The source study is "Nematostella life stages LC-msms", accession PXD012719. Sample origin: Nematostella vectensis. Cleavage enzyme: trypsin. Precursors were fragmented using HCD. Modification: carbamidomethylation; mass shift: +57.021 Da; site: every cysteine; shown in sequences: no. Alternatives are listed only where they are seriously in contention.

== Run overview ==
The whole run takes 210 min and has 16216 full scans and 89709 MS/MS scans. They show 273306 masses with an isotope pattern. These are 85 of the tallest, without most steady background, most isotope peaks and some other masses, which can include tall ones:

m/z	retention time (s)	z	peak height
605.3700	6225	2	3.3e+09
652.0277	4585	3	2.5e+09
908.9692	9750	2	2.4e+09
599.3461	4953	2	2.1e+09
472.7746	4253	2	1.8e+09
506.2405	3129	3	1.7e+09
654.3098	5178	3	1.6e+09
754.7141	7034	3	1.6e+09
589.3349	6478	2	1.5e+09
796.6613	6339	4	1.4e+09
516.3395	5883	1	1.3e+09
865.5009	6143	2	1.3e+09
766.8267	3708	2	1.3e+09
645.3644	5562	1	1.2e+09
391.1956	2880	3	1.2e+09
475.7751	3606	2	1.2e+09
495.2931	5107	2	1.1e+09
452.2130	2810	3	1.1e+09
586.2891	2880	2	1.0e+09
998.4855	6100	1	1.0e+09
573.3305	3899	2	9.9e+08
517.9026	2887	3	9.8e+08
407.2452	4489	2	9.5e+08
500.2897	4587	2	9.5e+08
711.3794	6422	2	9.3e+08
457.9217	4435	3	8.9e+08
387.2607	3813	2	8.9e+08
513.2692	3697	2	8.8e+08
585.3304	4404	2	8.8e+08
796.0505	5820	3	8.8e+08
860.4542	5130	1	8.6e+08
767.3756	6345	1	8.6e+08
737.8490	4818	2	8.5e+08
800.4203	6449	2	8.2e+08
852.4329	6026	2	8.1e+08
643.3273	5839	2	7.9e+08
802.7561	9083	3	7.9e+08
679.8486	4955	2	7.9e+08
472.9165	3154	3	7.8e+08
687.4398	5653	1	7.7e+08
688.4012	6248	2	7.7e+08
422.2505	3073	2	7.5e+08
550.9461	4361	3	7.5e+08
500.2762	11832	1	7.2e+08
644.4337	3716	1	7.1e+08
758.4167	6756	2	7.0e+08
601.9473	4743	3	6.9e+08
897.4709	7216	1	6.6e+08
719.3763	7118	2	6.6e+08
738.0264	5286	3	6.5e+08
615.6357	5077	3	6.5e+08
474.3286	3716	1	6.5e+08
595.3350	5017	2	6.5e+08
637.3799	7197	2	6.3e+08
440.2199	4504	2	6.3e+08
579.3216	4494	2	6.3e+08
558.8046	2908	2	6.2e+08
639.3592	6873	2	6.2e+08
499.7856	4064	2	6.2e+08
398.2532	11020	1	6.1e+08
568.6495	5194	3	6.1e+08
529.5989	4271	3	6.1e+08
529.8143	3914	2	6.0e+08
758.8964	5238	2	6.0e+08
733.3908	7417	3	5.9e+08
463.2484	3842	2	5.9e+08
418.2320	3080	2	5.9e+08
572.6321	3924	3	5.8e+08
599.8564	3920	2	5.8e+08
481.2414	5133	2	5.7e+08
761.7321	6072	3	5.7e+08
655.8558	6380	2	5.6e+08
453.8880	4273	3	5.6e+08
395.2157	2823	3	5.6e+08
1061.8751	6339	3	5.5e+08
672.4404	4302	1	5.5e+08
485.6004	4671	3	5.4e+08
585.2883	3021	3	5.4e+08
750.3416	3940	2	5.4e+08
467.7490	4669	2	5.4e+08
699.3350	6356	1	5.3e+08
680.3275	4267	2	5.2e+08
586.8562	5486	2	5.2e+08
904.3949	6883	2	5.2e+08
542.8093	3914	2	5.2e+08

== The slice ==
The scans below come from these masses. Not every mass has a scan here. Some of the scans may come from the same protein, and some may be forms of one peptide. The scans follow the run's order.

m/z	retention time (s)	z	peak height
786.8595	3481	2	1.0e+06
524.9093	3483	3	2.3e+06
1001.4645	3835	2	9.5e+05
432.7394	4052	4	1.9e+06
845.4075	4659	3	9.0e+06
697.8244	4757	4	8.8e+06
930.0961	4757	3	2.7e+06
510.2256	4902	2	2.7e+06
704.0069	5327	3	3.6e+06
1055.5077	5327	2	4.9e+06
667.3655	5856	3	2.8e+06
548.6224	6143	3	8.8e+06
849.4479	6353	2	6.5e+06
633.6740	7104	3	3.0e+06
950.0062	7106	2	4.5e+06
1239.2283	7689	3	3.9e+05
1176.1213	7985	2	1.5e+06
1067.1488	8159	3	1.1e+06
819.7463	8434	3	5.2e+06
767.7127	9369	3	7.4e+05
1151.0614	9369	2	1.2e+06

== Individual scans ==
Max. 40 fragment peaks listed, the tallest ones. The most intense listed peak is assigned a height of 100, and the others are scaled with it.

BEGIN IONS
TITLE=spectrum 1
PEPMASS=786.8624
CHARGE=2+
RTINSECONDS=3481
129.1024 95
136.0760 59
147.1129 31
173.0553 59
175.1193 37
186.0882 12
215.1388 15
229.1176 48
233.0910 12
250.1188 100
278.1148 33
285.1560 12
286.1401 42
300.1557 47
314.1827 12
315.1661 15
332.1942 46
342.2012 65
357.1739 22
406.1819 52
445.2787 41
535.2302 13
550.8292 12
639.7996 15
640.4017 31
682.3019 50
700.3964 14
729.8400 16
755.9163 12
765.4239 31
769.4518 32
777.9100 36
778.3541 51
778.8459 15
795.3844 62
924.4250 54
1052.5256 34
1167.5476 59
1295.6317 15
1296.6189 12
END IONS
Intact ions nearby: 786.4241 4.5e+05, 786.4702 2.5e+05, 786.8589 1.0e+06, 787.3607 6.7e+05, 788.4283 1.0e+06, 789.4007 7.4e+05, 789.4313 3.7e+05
Annotation:
* 175.1193 = y1 +R
* 406.1819 = y3 +AC
* 535.2302 = y4 +E
* 682.3019 = y5 +F
* 795.3844 = y6 +L
* 924.4250 = y7 +E
* 1052.5256 = y8 +K
* 729.8400 = y11++ +YQD
* 278.1148 = b2 +NY
* 1167.5476 = b9
* 639.7996 = y10-NH3++
* 250.1188 = a2
* 778.3541 = precursor-NH3++
* 136.0760 = Y immonium
Peptide: NYQDKELFEACR [very high, 99%]

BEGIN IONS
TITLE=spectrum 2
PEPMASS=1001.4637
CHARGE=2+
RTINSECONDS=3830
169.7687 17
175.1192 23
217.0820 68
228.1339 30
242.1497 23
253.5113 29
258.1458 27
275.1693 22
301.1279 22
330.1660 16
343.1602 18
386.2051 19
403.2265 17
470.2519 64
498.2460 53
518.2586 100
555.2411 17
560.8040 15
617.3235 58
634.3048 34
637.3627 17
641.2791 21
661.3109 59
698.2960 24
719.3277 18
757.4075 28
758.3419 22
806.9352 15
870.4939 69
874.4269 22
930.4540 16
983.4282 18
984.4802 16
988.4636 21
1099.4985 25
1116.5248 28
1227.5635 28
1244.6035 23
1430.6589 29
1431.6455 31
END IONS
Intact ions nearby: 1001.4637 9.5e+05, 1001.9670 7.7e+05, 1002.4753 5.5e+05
Annotation:
* 275.1693 = y2 +QK
* 403.2265 = y3 +Q
* 518.2586 = y4 +D
* 617.3235 = y5 +V
* 874.4269 = y7 +EQ
* 988.4636 = y8 +N
* 1116.5248 = y9 +Q
* 1244.6035 = y10 +Q
* 1430.6589 = y11 +W
* 217.0820 = b2 +SE
* 330.1660 = b3 +L
* 758.3419 = b6 +QNW
* 258.1458 = y2-NH3
* 386.2051 = y3-NH3
* 1099.4985 = y9-NH3
* 1227.5635 = y10-NH3
* 555.2411 = b5-NH3
* 228.1339 = internal-QV
* 242.1497 = internal-LQ
* 301.1279 = internal-NW
* 343.1602 = internal-QVD
Peptide: SELQNWQQNEQVDQQK [very high, 99%]

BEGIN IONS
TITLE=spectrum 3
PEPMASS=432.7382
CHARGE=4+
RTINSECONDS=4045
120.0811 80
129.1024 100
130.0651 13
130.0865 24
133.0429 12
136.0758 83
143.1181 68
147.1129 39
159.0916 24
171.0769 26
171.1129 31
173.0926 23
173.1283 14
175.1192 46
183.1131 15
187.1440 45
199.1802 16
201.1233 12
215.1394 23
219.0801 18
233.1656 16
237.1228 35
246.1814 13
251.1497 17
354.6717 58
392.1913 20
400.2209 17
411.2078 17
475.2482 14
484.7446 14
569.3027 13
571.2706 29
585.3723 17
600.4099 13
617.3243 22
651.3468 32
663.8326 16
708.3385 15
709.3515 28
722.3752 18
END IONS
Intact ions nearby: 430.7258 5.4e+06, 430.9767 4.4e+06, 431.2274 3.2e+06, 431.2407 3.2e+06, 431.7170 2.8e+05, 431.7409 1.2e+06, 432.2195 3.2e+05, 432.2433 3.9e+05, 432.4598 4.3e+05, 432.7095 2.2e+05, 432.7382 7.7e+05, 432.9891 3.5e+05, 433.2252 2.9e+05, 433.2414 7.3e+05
Annotation:
* 147.1129 = y1 +K
* 400.2209 = y7++
* 475.2482 = b5
* 129.1024 = y1-H2O
* 130.0865 = y1-NH3
Peptide: KTASSLNQVLDHLSSK [low, 40%]

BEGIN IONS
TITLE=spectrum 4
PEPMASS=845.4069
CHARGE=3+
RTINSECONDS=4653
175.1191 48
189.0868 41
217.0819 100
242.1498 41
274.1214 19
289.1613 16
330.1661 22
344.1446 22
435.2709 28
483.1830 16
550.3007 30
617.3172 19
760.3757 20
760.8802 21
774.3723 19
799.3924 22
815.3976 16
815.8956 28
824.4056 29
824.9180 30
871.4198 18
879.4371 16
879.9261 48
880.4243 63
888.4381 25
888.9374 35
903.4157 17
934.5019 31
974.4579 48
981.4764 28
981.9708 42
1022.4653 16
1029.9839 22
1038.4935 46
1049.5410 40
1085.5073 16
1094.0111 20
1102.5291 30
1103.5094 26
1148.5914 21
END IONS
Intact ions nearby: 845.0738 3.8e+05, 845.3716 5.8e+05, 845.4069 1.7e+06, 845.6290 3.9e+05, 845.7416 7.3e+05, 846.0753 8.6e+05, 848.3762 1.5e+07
Annotation:
* 175.1191 = y1 +R
* 435.2709 = y3 +FI
* 550.3007 = y4 +D
* 934.5019 = y7 +QQK
* 1049.5410 = y8 +D
* 1148.5914 = y9 +V
* 760.3757 = y12++ +NEQ
* 824.4056 = y13++ +Q
* 888.4381 = y14++ +Q
* 981.4764 = y15++ +W
* 1038.4935 = y16++ +N
* 1102.5291 = y17++ +Q
* 217.0819 = b2 +SE
* 330.1661 = b3 +L
* 815.3976 = y13-H2O++
* 815.8956 = y13-NH3++
* 879.4371 = y14-H2O++
* 879.9261 = y14-NH3++
* 1029.9839 = y16-NH3++
* 1094.0111 = y17-NH3++
* 189.0868 = a2
* 242.1498 = internal-LQ
* 760.8802 = y12++ M+1
* 880.4243 = y14-NH3++ M+1
* 888.9374 = y14++ M+1
* 981.9708 = y15++ M+1
Peptide: SELQNWQQNEQVDQQKDFIR isolated at M+1 [very high, 99%]

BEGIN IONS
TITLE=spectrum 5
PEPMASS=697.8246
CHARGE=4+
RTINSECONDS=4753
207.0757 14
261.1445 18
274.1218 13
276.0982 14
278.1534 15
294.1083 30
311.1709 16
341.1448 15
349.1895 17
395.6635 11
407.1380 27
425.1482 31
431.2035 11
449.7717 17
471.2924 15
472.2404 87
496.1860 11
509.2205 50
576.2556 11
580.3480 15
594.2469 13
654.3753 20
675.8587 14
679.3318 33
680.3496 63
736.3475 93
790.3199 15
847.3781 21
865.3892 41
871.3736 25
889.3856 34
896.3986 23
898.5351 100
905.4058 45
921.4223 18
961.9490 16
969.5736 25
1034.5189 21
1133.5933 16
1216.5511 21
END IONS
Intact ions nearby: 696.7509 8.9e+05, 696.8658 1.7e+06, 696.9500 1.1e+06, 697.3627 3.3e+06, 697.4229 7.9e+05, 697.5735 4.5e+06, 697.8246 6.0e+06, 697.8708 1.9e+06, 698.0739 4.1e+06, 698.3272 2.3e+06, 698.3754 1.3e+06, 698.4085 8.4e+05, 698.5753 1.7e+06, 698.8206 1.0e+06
Annotation:
* 278.1534 = y2 +MK
* 349.1895 = y3 +A
* 509.2205 = y4 +C
* 679.3318 = y6 +GI
* 736.3475 = y7 +G
* 865.3892 = y8 +E
* 274.1218 = b2 +IC
* 790.3199 = b6
* 395.6635 = b6++
* 889.3856 = b7 +V
* 1216.5511 = b10 +PMV
* 905.4058 = b17++
* 961.9490 = b18++ +L
* 847.3781 = y8-H2O
* 871.3736 = b7-H2O
* 896.3986 = b17-H2O++
Peptide: ICYEHSVPMVPHGSGTGLEGGICAMK isolated at M+1 [high, 90%]

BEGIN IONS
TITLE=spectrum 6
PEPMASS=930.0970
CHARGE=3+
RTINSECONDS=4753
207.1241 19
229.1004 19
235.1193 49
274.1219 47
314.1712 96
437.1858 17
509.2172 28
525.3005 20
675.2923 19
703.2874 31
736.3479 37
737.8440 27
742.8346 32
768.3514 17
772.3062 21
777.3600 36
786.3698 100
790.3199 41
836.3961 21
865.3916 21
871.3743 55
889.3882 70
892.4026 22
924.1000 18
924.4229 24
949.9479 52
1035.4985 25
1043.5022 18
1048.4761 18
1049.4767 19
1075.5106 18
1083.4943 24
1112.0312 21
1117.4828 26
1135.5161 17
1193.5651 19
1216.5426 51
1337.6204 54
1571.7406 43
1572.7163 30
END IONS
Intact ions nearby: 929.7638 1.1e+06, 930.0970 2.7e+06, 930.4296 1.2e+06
Annotation:
* 509.2172 = y4
* 736.3479 = y7 +GGI
* 865.3916 = y8 +E
* 1035.4985 = y10 +GL
* 1193.5651 = y12 +GT
* 1337.6204 = y14 +GS
* 737.8440 = y15++ +H
* 1571.7406 = y16 +P
* 786.3698 = y16++
* 949.9479 = y19++ +PMV
* 274.1219 = b2 +IC
* 437.1858 = b3 +Y
* 703.2874 = b5 +EH
* 790.3199 = b6 +S
* 889.3882 = b7 +V
* 1117.4828 = b9 +PM
* 1216.5426 = b10 +V
* 1083.4943 = b21++
* 777.3600 = y16-H2O++
* 772.3062 = b6-H2O
* 871.3743 = b7-H2O
* 675.2923 = a5
* 207.1241 = internal-PH-CO
* 229.1004 = internal-PM
* 235.1193 = internal-PH
Peptide: ICYEHSVPMVPHGSGTGLEGGICAMK isolated at M+1 [very high, 99%]

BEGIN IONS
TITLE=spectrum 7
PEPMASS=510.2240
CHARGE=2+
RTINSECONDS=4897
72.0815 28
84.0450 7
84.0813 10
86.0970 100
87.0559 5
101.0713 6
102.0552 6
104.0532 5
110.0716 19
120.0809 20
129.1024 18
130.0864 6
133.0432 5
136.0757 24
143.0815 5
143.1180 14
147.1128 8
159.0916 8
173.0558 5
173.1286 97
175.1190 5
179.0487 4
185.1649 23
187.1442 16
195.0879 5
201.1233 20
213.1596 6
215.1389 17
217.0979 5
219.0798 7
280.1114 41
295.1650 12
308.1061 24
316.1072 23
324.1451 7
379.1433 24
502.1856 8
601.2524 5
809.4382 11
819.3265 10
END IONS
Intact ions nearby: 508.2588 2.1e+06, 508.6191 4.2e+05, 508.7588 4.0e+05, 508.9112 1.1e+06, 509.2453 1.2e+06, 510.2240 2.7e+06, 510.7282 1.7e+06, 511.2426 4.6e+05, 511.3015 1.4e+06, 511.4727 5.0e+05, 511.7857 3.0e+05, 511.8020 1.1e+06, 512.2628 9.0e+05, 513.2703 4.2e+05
Annotation:
* 179.0487 = y1 +C
* 316.1072 = y2 +H
* 502.1856 = y3 +W
* 601.2524 = y4 +V
* 819.3265 = y6 +SM
* 201.1233 = b2 +SI
* 173.1286 = a2
* 219.0798 = internal-SM
* 324.1451 = internal-WH
* 72.0815 = V immonium
* 86.0970 = L/I immonium
* 104.0532 = M immonium
* 110.0716 = H immonium
* 133.0432 = C(cam) immonium
* 159.0916 = W immonium
Peptide: SISMVWHC [moderate, 80%]

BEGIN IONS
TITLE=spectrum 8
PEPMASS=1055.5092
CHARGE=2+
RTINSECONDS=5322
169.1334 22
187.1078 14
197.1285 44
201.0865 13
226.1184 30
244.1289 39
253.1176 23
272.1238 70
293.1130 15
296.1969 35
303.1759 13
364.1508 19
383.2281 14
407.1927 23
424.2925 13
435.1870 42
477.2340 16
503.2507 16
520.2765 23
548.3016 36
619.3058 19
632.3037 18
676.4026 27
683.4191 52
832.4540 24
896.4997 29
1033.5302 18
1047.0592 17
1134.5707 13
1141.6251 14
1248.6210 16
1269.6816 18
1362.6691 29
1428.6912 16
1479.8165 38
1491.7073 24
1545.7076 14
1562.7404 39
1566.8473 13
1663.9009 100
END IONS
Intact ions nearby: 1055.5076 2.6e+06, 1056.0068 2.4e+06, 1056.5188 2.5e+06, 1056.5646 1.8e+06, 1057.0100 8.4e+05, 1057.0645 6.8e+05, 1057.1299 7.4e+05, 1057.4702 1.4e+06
Annotation:
* 253.1176 = y2 +SF
* 548.3016 = y5 +PVV
* 676.4026 = y6 +K
* 1033.5302 = y10
* 1134.5707 = y11 +T
* 1248.6210 = y12 +N
* 1362.6691 = y13 +N
* 1491.7073 = y14 +E
* 1562.7404 = y15 +A
* 272.1238 = b3 +AAE
* 435.1870 = b4 +Y
* 619.3058 = b6 +LA
* 244.1289 = a3
* 407.1927 = a4
* 296.1969 = internal-PVV
* 364.1508 = internal-AEY
* 383.2281 = internal-PVVS
* 424.2925 = internal-KPVV
* 477.2340 = internal-AEYL
Peptide: AAEYLAENNTGDNAKPVVSF [very high, 99%]

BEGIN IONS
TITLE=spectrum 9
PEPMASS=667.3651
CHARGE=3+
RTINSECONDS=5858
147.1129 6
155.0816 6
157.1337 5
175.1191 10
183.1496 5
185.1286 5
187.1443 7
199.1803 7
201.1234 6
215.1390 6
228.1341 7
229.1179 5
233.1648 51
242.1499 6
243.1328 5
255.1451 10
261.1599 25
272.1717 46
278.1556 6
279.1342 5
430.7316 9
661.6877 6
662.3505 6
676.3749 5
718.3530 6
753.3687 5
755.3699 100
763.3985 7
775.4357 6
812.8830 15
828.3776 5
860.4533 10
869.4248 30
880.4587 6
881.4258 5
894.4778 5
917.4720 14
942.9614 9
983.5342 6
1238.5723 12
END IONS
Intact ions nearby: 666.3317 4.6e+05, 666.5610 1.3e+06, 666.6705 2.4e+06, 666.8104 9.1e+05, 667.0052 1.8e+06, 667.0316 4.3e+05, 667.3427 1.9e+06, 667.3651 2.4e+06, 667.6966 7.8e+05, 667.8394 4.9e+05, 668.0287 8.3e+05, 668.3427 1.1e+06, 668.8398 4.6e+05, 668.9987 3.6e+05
Annotation:
* 147.1129 = y1 +K
* 278.1556 = y2 +M
* 676.3749 = y6
* 763.3985 = y7 +S
* 860.4533 = y8 +P
* 430.7316 = y8++
* 917.4720 = y9 +G
* 983.5342 = b9
* 662.3505 = b13++
* 233.1648 = b5-H2O++
Peptide: GKLALLEEEVGPSGIEVMK isolated at M+1 [high, 90%]

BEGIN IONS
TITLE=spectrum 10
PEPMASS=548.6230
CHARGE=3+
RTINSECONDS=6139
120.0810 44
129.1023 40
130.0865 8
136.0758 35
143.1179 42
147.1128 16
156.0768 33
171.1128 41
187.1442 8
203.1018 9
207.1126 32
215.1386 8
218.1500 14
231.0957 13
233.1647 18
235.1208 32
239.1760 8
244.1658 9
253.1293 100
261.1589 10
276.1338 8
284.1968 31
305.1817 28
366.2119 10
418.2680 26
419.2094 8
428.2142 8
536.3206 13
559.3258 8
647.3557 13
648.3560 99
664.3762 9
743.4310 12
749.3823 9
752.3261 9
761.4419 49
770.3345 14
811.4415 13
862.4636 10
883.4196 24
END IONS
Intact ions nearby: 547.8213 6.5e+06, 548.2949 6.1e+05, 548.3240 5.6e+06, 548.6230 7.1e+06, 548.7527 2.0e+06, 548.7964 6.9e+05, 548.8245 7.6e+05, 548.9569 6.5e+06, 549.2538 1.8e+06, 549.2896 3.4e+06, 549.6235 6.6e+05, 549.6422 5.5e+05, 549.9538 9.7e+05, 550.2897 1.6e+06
Annotation:
* 147.1128 = y1 +K
* 218.1500 = y2 +A
* 305.1817 = y3 +S
* 418.2680 = y4 +L
* 648.3560 = y6 +TE
* 761.4419 = y7 +L
* 770.3345 = b6
* 883.4196 = b7 +L
* 749.3823 = b13++
* 129.1023 = y1-H2O
* 130.0865 = y1-NH3
* 743.4310 = y7-H2O
* 752.3261 = b6-H2O
* 187.1442 = internal-LT-CO
* 203.1018 = internal-TE-CO
* 215.1386 = internal-LT
* 231.0957 = internal-TE
* 120.0810 = F immonium
* 136.0758 = Y immonium
Peptide: YKEFDSLLTELSAK [very high, 99%]

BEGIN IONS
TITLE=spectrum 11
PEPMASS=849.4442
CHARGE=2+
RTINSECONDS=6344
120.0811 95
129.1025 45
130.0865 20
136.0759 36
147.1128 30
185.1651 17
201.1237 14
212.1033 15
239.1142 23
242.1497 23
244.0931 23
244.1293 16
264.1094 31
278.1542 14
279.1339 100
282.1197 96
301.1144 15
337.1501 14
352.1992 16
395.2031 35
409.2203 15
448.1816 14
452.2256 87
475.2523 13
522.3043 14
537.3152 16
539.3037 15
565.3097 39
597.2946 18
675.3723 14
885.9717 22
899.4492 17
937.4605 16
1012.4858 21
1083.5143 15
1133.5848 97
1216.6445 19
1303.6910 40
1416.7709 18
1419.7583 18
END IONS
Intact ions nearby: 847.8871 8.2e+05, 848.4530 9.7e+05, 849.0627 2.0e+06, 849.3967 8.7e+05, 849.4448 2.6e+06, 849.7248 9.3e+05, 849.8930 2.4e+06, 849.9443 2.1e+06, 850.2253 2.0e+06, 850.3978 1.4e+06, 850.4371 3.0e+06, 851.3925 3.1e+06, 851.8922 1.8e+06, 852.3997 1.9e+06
Annotation:
* 147.1128 = y1 +K
* 475.2523 = y4 +QEA
* 675.3723 = y6 +TV
* 937.4605 = y8 +FD
* 1133.5848 = y10 +PV
* 1303.6910 = y12 +GL
* 1416.7709 = y13 +L
* 282.1197 = b2 +(+43.01)-TH
* 395.2031 = b3 +L
* 452.2256 = b4 +G
* 565.3097 = b5 +L
* 129.1025 = y1-H2O
* 130.0865 = y1-NH3
* 201.1237 = y2-NH3
* 264.1094 = b2-H2O
* 537.3152 = a5
* 120.0811 = F immonium
Peptide: (+43.01)-THLGLPVFDTVQEAK [high, 90%]

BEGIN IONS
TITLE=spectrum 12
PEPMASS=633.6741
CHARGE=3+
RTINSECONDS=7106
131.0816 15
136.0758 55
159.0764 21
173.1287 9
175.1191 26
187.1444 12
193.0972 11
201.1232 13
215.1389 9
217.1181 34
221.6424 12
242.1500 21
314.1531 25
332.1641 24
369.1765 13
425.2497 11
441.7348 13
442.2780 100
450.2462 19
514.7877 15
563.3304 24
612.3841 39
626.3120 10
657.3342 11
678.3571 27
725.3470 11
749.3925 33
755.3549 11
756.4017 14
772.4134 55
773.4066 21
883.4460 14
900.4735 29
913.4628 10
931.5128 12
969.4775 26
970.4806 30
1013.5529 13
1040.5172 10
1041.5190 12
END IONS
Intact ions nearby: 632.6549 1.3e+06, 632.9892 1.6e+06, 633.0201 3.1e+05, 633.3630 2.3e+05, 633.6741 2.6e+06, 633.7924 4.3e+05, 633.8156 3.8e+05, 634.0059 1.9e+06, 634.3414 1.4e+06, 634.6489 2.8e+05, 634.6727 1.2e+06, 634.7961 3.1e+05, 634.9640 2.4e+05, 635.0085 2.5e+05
Annotation:
* 175.1191 = y1 +R
* 442.2780 = y4 +PVA
* 221.6424 = y4++
* 612.3841 = y6 +GI
* 772.4134 = y7 +C
* 900.4735 = y8 +Q
* 1013.5529 = y9 +L
* 159.0764 = b2 +SA
* 425.2497 = y4-NH3
* 883.4460 = y8-NH3
* 626.3120 = b7-H2O
* 755.3549 = b8-H2O
* 131.0816 = a2
* 173.1287 = internal-TV-CO
* 201.1232 = internal-TV
Peptide: SAVDATVEILQCGIPVAR [high, 90%]
Likely interfering peptide: IQEGVESLAGYADIFQR/3 at m/z 632.66, with b2 242.1500, y3 450.2462, y4 563.3304, y5 678.3571, y6 749.3925, y8 969.4775, y9 1040.5172

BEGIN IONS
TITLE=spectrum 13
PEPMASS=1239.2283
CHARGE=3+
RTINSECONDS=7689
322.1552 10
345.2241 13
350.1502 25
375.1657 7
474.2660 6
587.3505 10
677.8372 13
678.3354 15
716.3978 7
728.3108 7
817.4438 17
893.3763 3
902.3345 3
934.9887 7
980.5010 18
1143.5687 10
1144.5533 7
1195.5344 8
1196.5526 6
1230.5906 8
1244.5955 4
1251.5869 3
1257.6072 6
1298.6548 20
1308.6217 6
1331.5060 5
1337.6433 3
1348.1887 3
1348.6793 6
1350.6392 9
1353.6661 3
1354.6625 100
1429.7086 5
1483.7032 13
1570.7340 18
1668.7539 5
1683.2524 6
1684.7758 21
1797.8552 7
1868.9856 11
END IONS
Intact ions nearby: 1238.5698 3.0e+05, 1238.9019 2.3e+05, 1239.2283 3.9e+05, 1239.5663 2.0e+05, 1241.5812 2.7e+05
Annotation:
* 345.2241 = y3 +GLR
* 474.2660 = y4 +E
* 587.3505 = y5 +I
* 716.3978 = y6 +E
* 817.4438 = y7 +T
* 980.5010 = y8 +Y
* 1143.5687 = y9 +Y
* 1257.6072 = y10 +N
* 1354.6625 = y11 +P
* 677.8372 = y11++
* 1483.7032 = y12 +E
* 1570.7340 = y13 +S
* 1684.7758 = y14 +N
* 1797.8552 = y15 +L
* 350.1502 = b2 +YW
* 902.3345 = b6
* 1331.5060 = b9 +DWQ
* 1337.6433 = y11-NH3
* 322.1552 = a2
* 375.1657 = internal-PNY
* 678.3354 = y11++ M+1
Peptide: YWMEEYDWQKQESLLNSEPNYYTEIEGLR isolated at M+2 [low, 50%] / YWMEEYDWQKQ(+0.98)ESLLNSEPNYYTEIEGLR isolated at M+1 [low, 40%] / YWMEEYDWQ(+0.98)KQESLLNSEPNYYTEIEGLR isolated at M+1 [very low, 10%]
Either deamidation, or the instrument picked a heavier isotope.

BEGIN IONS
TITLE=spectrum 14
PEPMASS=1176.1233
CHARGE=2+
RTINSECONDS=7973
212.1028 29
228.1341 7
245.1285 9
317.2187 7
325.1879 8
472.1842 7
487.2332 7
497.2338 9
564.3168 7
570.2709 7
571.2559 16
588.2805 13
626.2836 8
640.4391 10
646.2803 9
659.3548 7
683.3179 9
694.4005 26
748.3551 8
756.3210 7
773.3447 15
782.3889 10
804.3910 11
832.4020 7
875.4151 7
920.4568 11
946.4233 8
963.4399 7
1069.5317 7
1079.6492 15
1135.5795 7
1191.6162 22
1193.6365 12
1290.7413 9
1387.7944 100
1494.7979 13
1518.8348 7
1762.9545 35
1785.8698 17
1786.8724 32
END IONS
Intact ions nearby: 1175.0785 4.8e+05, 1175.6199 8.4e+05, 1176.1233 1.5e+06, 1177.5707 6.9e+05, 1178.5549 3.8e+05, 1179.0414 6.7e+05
Annotation:
* 317.2187 = y3 +GLK
* 640.4391 = y6 +PLL
* 1079.6492 = y10
* 1290.7413 = y12 +PN
* 1387.7944 = y13 +P
* 694.4005 = y13++
* 1518.8348 = y14 +M
* 1762.9545 = y16 +PF
* 487.2332 = b5
* 588.2805 = b6 +T
* 832.4020 = b8 +PF
* 963.4399 = b9 +M
* 570.2709 = b6-H2O
* 571.2559 = b6-NH3
* 946.4233 = b9-NH3
* 212.1028 = internal-PN
* 228.1341 = internal-IN
* 245.1285 = internal-PF
* 325.1879 = internal-INP
Peptide: AVANMTPFMPPNPDINPLLGLK isolated at M+1 [high, 90%]

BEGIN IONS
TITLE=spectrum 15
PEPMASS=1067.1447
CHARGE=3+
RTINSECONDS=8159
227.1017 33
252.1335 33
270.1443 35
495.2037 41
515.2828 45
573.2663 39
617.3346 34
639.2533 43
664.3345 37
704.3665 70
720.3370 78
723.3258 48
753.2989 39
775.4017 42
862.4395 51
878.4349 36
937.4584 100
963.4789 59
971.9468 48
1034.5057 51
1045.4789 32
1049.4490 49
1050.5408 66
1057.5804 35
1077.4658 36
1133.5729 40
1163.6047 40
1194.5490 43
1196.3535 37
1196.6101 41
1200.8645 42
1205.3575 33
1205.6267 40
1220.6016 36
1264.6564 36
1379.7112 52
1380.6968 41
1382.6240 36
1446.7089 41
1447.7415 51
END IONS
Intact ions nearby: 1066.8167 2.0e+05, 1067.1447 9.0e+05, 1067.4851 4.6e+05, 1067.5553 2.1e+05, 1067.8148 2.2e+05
Annotation:
* 617.3346 = y6
* 704.3665 = y7 +S
* 775.4017 = y8 +A
* 862.4395 = y9 +S
* 963.4789 = y10 +T
* 1034.5057 = y11 +A
* 1194.5490 = y12 +C
* 1382.6240 = y14 +GM
* 1077.4658 = y22++
* 573.2663 = b5
* 720.3370 = b6 +F
* 1045.4789 = b9 +PID
Peptide: DTGLWFPIDPGADASLCGMCATSASGTNAVR isolated at M+1 [high, 90%]

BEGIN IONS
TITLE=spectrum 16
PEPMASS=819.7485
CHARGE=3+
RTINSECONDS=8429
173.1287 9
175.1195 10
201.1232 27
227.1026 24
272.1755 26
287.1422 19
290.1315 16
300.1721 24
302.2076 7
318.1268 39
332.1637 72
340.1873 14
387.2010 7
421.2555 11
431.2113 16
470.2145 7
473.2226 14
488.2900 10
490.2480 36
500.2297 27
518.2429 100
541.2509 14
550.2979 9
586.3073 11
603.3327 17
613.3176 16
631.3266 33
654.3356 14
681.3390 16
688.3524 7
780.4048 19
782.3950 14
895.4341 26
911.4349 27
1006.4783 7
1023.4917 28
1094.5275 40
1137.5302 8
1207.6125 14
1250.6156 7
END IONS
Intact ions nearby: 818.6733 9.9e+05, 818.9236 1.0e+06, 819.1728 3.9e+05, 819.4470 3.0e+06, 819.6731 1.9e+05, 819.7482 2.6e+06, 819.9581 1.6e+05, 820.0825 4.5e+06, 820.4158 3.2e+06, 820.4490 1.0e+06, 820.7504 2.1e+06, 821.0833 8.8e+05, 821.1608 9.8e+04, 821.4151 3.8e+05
Annotation:
* 175.1195 = y1 +R
* 421.2555 = y3 +FV
* 550.2979 = y4 +E
* 681.3390 = y5 +M
* 780.4048 = y6 +V
* 895.4341 = y7 +D
* 1023.4917 = y8 +Q
* 1094.5275 = y9 +A
* 1207.6125 = y10 +L
* 470.2145 = b5
* 541.2509 = b6 +A
* 654.3356 = b7 +L
* 782.3950 = b8 +Q
* 911.4349 = b9 +E
* 1137.5302 = b11 +PE
* 1250.6156 = b12 +L
* 332.1637 = y5-H2O++
* 227.1026 = internal-EP
* 340.1873 = internal-PEL
Peptide: GGHFAALQEPELLAQDVMEFVR [very high, 99%]

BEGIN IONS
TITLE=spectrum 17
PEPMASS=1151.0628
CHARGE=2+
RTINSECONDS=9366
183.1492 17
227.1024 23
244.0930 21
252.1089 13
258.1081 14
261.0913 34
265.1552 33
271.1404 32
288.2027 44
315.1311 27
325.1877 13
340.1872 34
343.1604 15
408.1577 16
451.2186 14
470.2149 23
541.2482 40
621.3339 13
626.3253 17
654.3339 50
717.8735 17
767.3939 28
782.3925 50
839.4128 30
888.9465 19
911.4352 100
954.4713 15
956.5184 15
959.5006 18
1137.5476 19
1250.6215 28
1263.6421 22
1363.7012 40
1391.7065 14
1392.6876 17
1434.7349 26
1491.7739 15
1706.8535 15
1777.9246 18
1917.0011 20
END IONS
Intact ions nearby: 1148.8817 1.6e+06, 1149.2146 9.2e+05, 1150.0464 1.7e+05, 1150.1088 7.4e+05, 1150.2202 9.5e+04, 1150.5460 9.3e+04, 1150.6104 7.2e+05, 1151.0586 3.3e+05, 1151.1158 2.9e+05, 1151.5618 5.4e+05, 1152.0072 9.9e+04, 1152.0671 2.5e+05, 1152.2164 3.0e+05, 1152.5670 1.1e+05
Against scan 16, the neutral mass is about 156.11 Da lighter. Shared peaks include that scan's b5, b6, b7, b8, b9, b11 and b12.
Annotation:
* 265.1552 = y2 +FV
* 252.1089 = b3 +GGH
* 470.2149 = b5 +FA
* 541.2482 = b6 +A
* 654.3339 = b7 +L
* 782.3925 = b8 +Q
* 911.4352 = b9 +E
* 1137.5476 = b11 +PE
* 1250.6215 = b12 +L
* 1363.7012 = b13 +L
* 1434.7349 = b14 +A
* 717.8735 = b14++
* 839.4128 = b16++ +QD
* 888.9465 = b17++ +V
* 954.4713 = b18++ +M
* 227.1024 = internal-EP
* 244.0930 = internal-QD
* 258.1081 = internal-QE
* 261.0913 = internal-ME
* 315.1311 = internal-AQD
* 340.1872 = internal-PEL
* 343.1604 = internal-QDV
* 408.1577 = internal-MEF
Peptide: GGHFAALQEPELLAQDVMEFV [very high, 99%]

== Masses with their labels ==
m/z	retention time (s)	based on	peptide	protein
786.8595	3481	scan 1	NYQDKELFEACR	COX assembly mitochondrial protein (A7RQG2)
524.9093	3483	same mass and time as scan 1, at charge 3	NYQDKELFEACR	COX assembly mitochondrial protein (A7RQG2)
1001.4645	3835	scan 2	SELQNWQQNEQVDQQK	Doublecortin domain-containing protein (A7RVP9)
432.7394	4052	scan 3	KTASSLNQVLDHLSSK (only a guess)	Doublecortin domain-containing protein (A7RVP9), if the peptide is right
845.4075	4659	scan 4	SELQNWQQNEQVDQQKDFIR isolated at M+1	Doublecortin domain-containing protein (A7RVP9)
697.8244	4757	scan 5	ICYEHSVPMVPHGSGTGLEGGICAMK isolated at M+1	Probable D-lactate dehydrogenase, mitochondrial (A7SQV7)
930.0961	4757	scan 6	ICYEHSVPMVPHGSGTGLEGGICAMK isolated at M+1	Probable D-lactate dehydrogenase, mitochondrial (A7SQV7)
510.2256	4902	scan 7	SISMVWHC (uncertain)	COX assembly mitochondrial protein (A7RQG2), if the peptide is right
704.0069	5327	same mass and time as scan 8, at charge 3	AAEYLAENNTGDNAKPVVSF	Succinate--CoA ligase [ADP/GDP-forming] subunit alpha, mitochondrial (A7SLY9)
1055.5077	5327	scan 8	AAEYLAENNTGDNAKPVVSF	Succinate--CoA ligase [ADP/GDP-forming] subunit alpha, mitochondrial (A7SLY9)
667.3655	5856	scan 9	GKLALLEEEVGPSGIEVMK isolated at M+1	Probable D-lactate dehydrogenase, mitochondrial (A7SQV7)
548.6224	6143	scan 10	YKEFDSLLTELSAK	Doublecortin domain-containing protein (A7RVP9)
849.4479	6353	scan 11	(+43.01)-THLGLPVFDTVQEAK	Succinate--CoA ligase [ADP/GDP-forming] subunit alpha, mitochondrial (A7SLY9)
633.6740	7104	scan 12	SAVDATVEILQCGIPVAR	Probable D-lactate dehydrogenase, mitochondrial (A7SQV7)
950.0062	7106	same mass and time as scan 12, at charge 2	SAVDATVEILQCGIPVAR	Probable D-lactate dehydrogenase, mitochondrial (A7SQV7)
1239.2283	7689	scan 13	YWMEEYDWQKQESLLNSEPNYYTEIEGLR isolated at M+2 (uncertain)	microsomal epoxide hydrolase (A7T1E2)
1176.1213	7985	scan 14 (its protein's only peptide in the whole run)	AVANMTPFMPPNPDINPLLGLK isolated at M+1	AB hydrolase-1 domain-containing protein (A7RFZ6) (rests on one peptide)
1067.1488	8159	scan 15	DTGLWFPIDPGADASLCGMCATSASGTNAVR isolated at M+1	Probable D-lactate dehydrogenase, mitochondrial (A7SQV7)
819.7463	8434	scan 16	GGHFAALQEPELLAQDVMEFVR	microsomal epoxide hydrolase (A7T1E2)
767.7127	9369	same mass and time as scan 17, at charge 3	GGHFAALQEPELLAQDVMEFV	microsomal epoxide hydrolase (A7T1E2)
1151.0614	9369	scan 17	GGHFAALQEPELLAQDVMEFV	microsomal epoxide hydrolase (A7T1E2)

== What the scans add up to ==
- Scans 2, 4 and 10: 3 peptides of Doublecortin domain-containing protein (NEMVEDRAFT_v1g94939, A7RVP9). These scans cover residues 26-39 and 104-123 of its 186 residues. Scan 3 may belong here too.
- Scans 5, 6, 9, 12 and 15: 4 peptides of Probable D-lactate dehydrogenase, mitochondrial (NEMVEDRAFT_v1g173328, A7SQV7). These scans cover residues 92-117, 157-187, 266-283 and 456-474 of its 494 residues.
- Scans 8 and 11: 2 peptides of Succinate--CoA ligase [ADP/GDP-forming] subunit alpha, mitochondrial (NEMVEDRAFT_v1g246109, A7SLY9). These scans cover residues 74-88 and 246-265 of its 331 residues.
- Scans 13, 16 and 17: 3 peptides of microsomal epoxide hydrolase (NEMVEDRAFT_v1g141685, A7T1E2). These scans cover residues 65-93 and 384-405 of its 417 residues.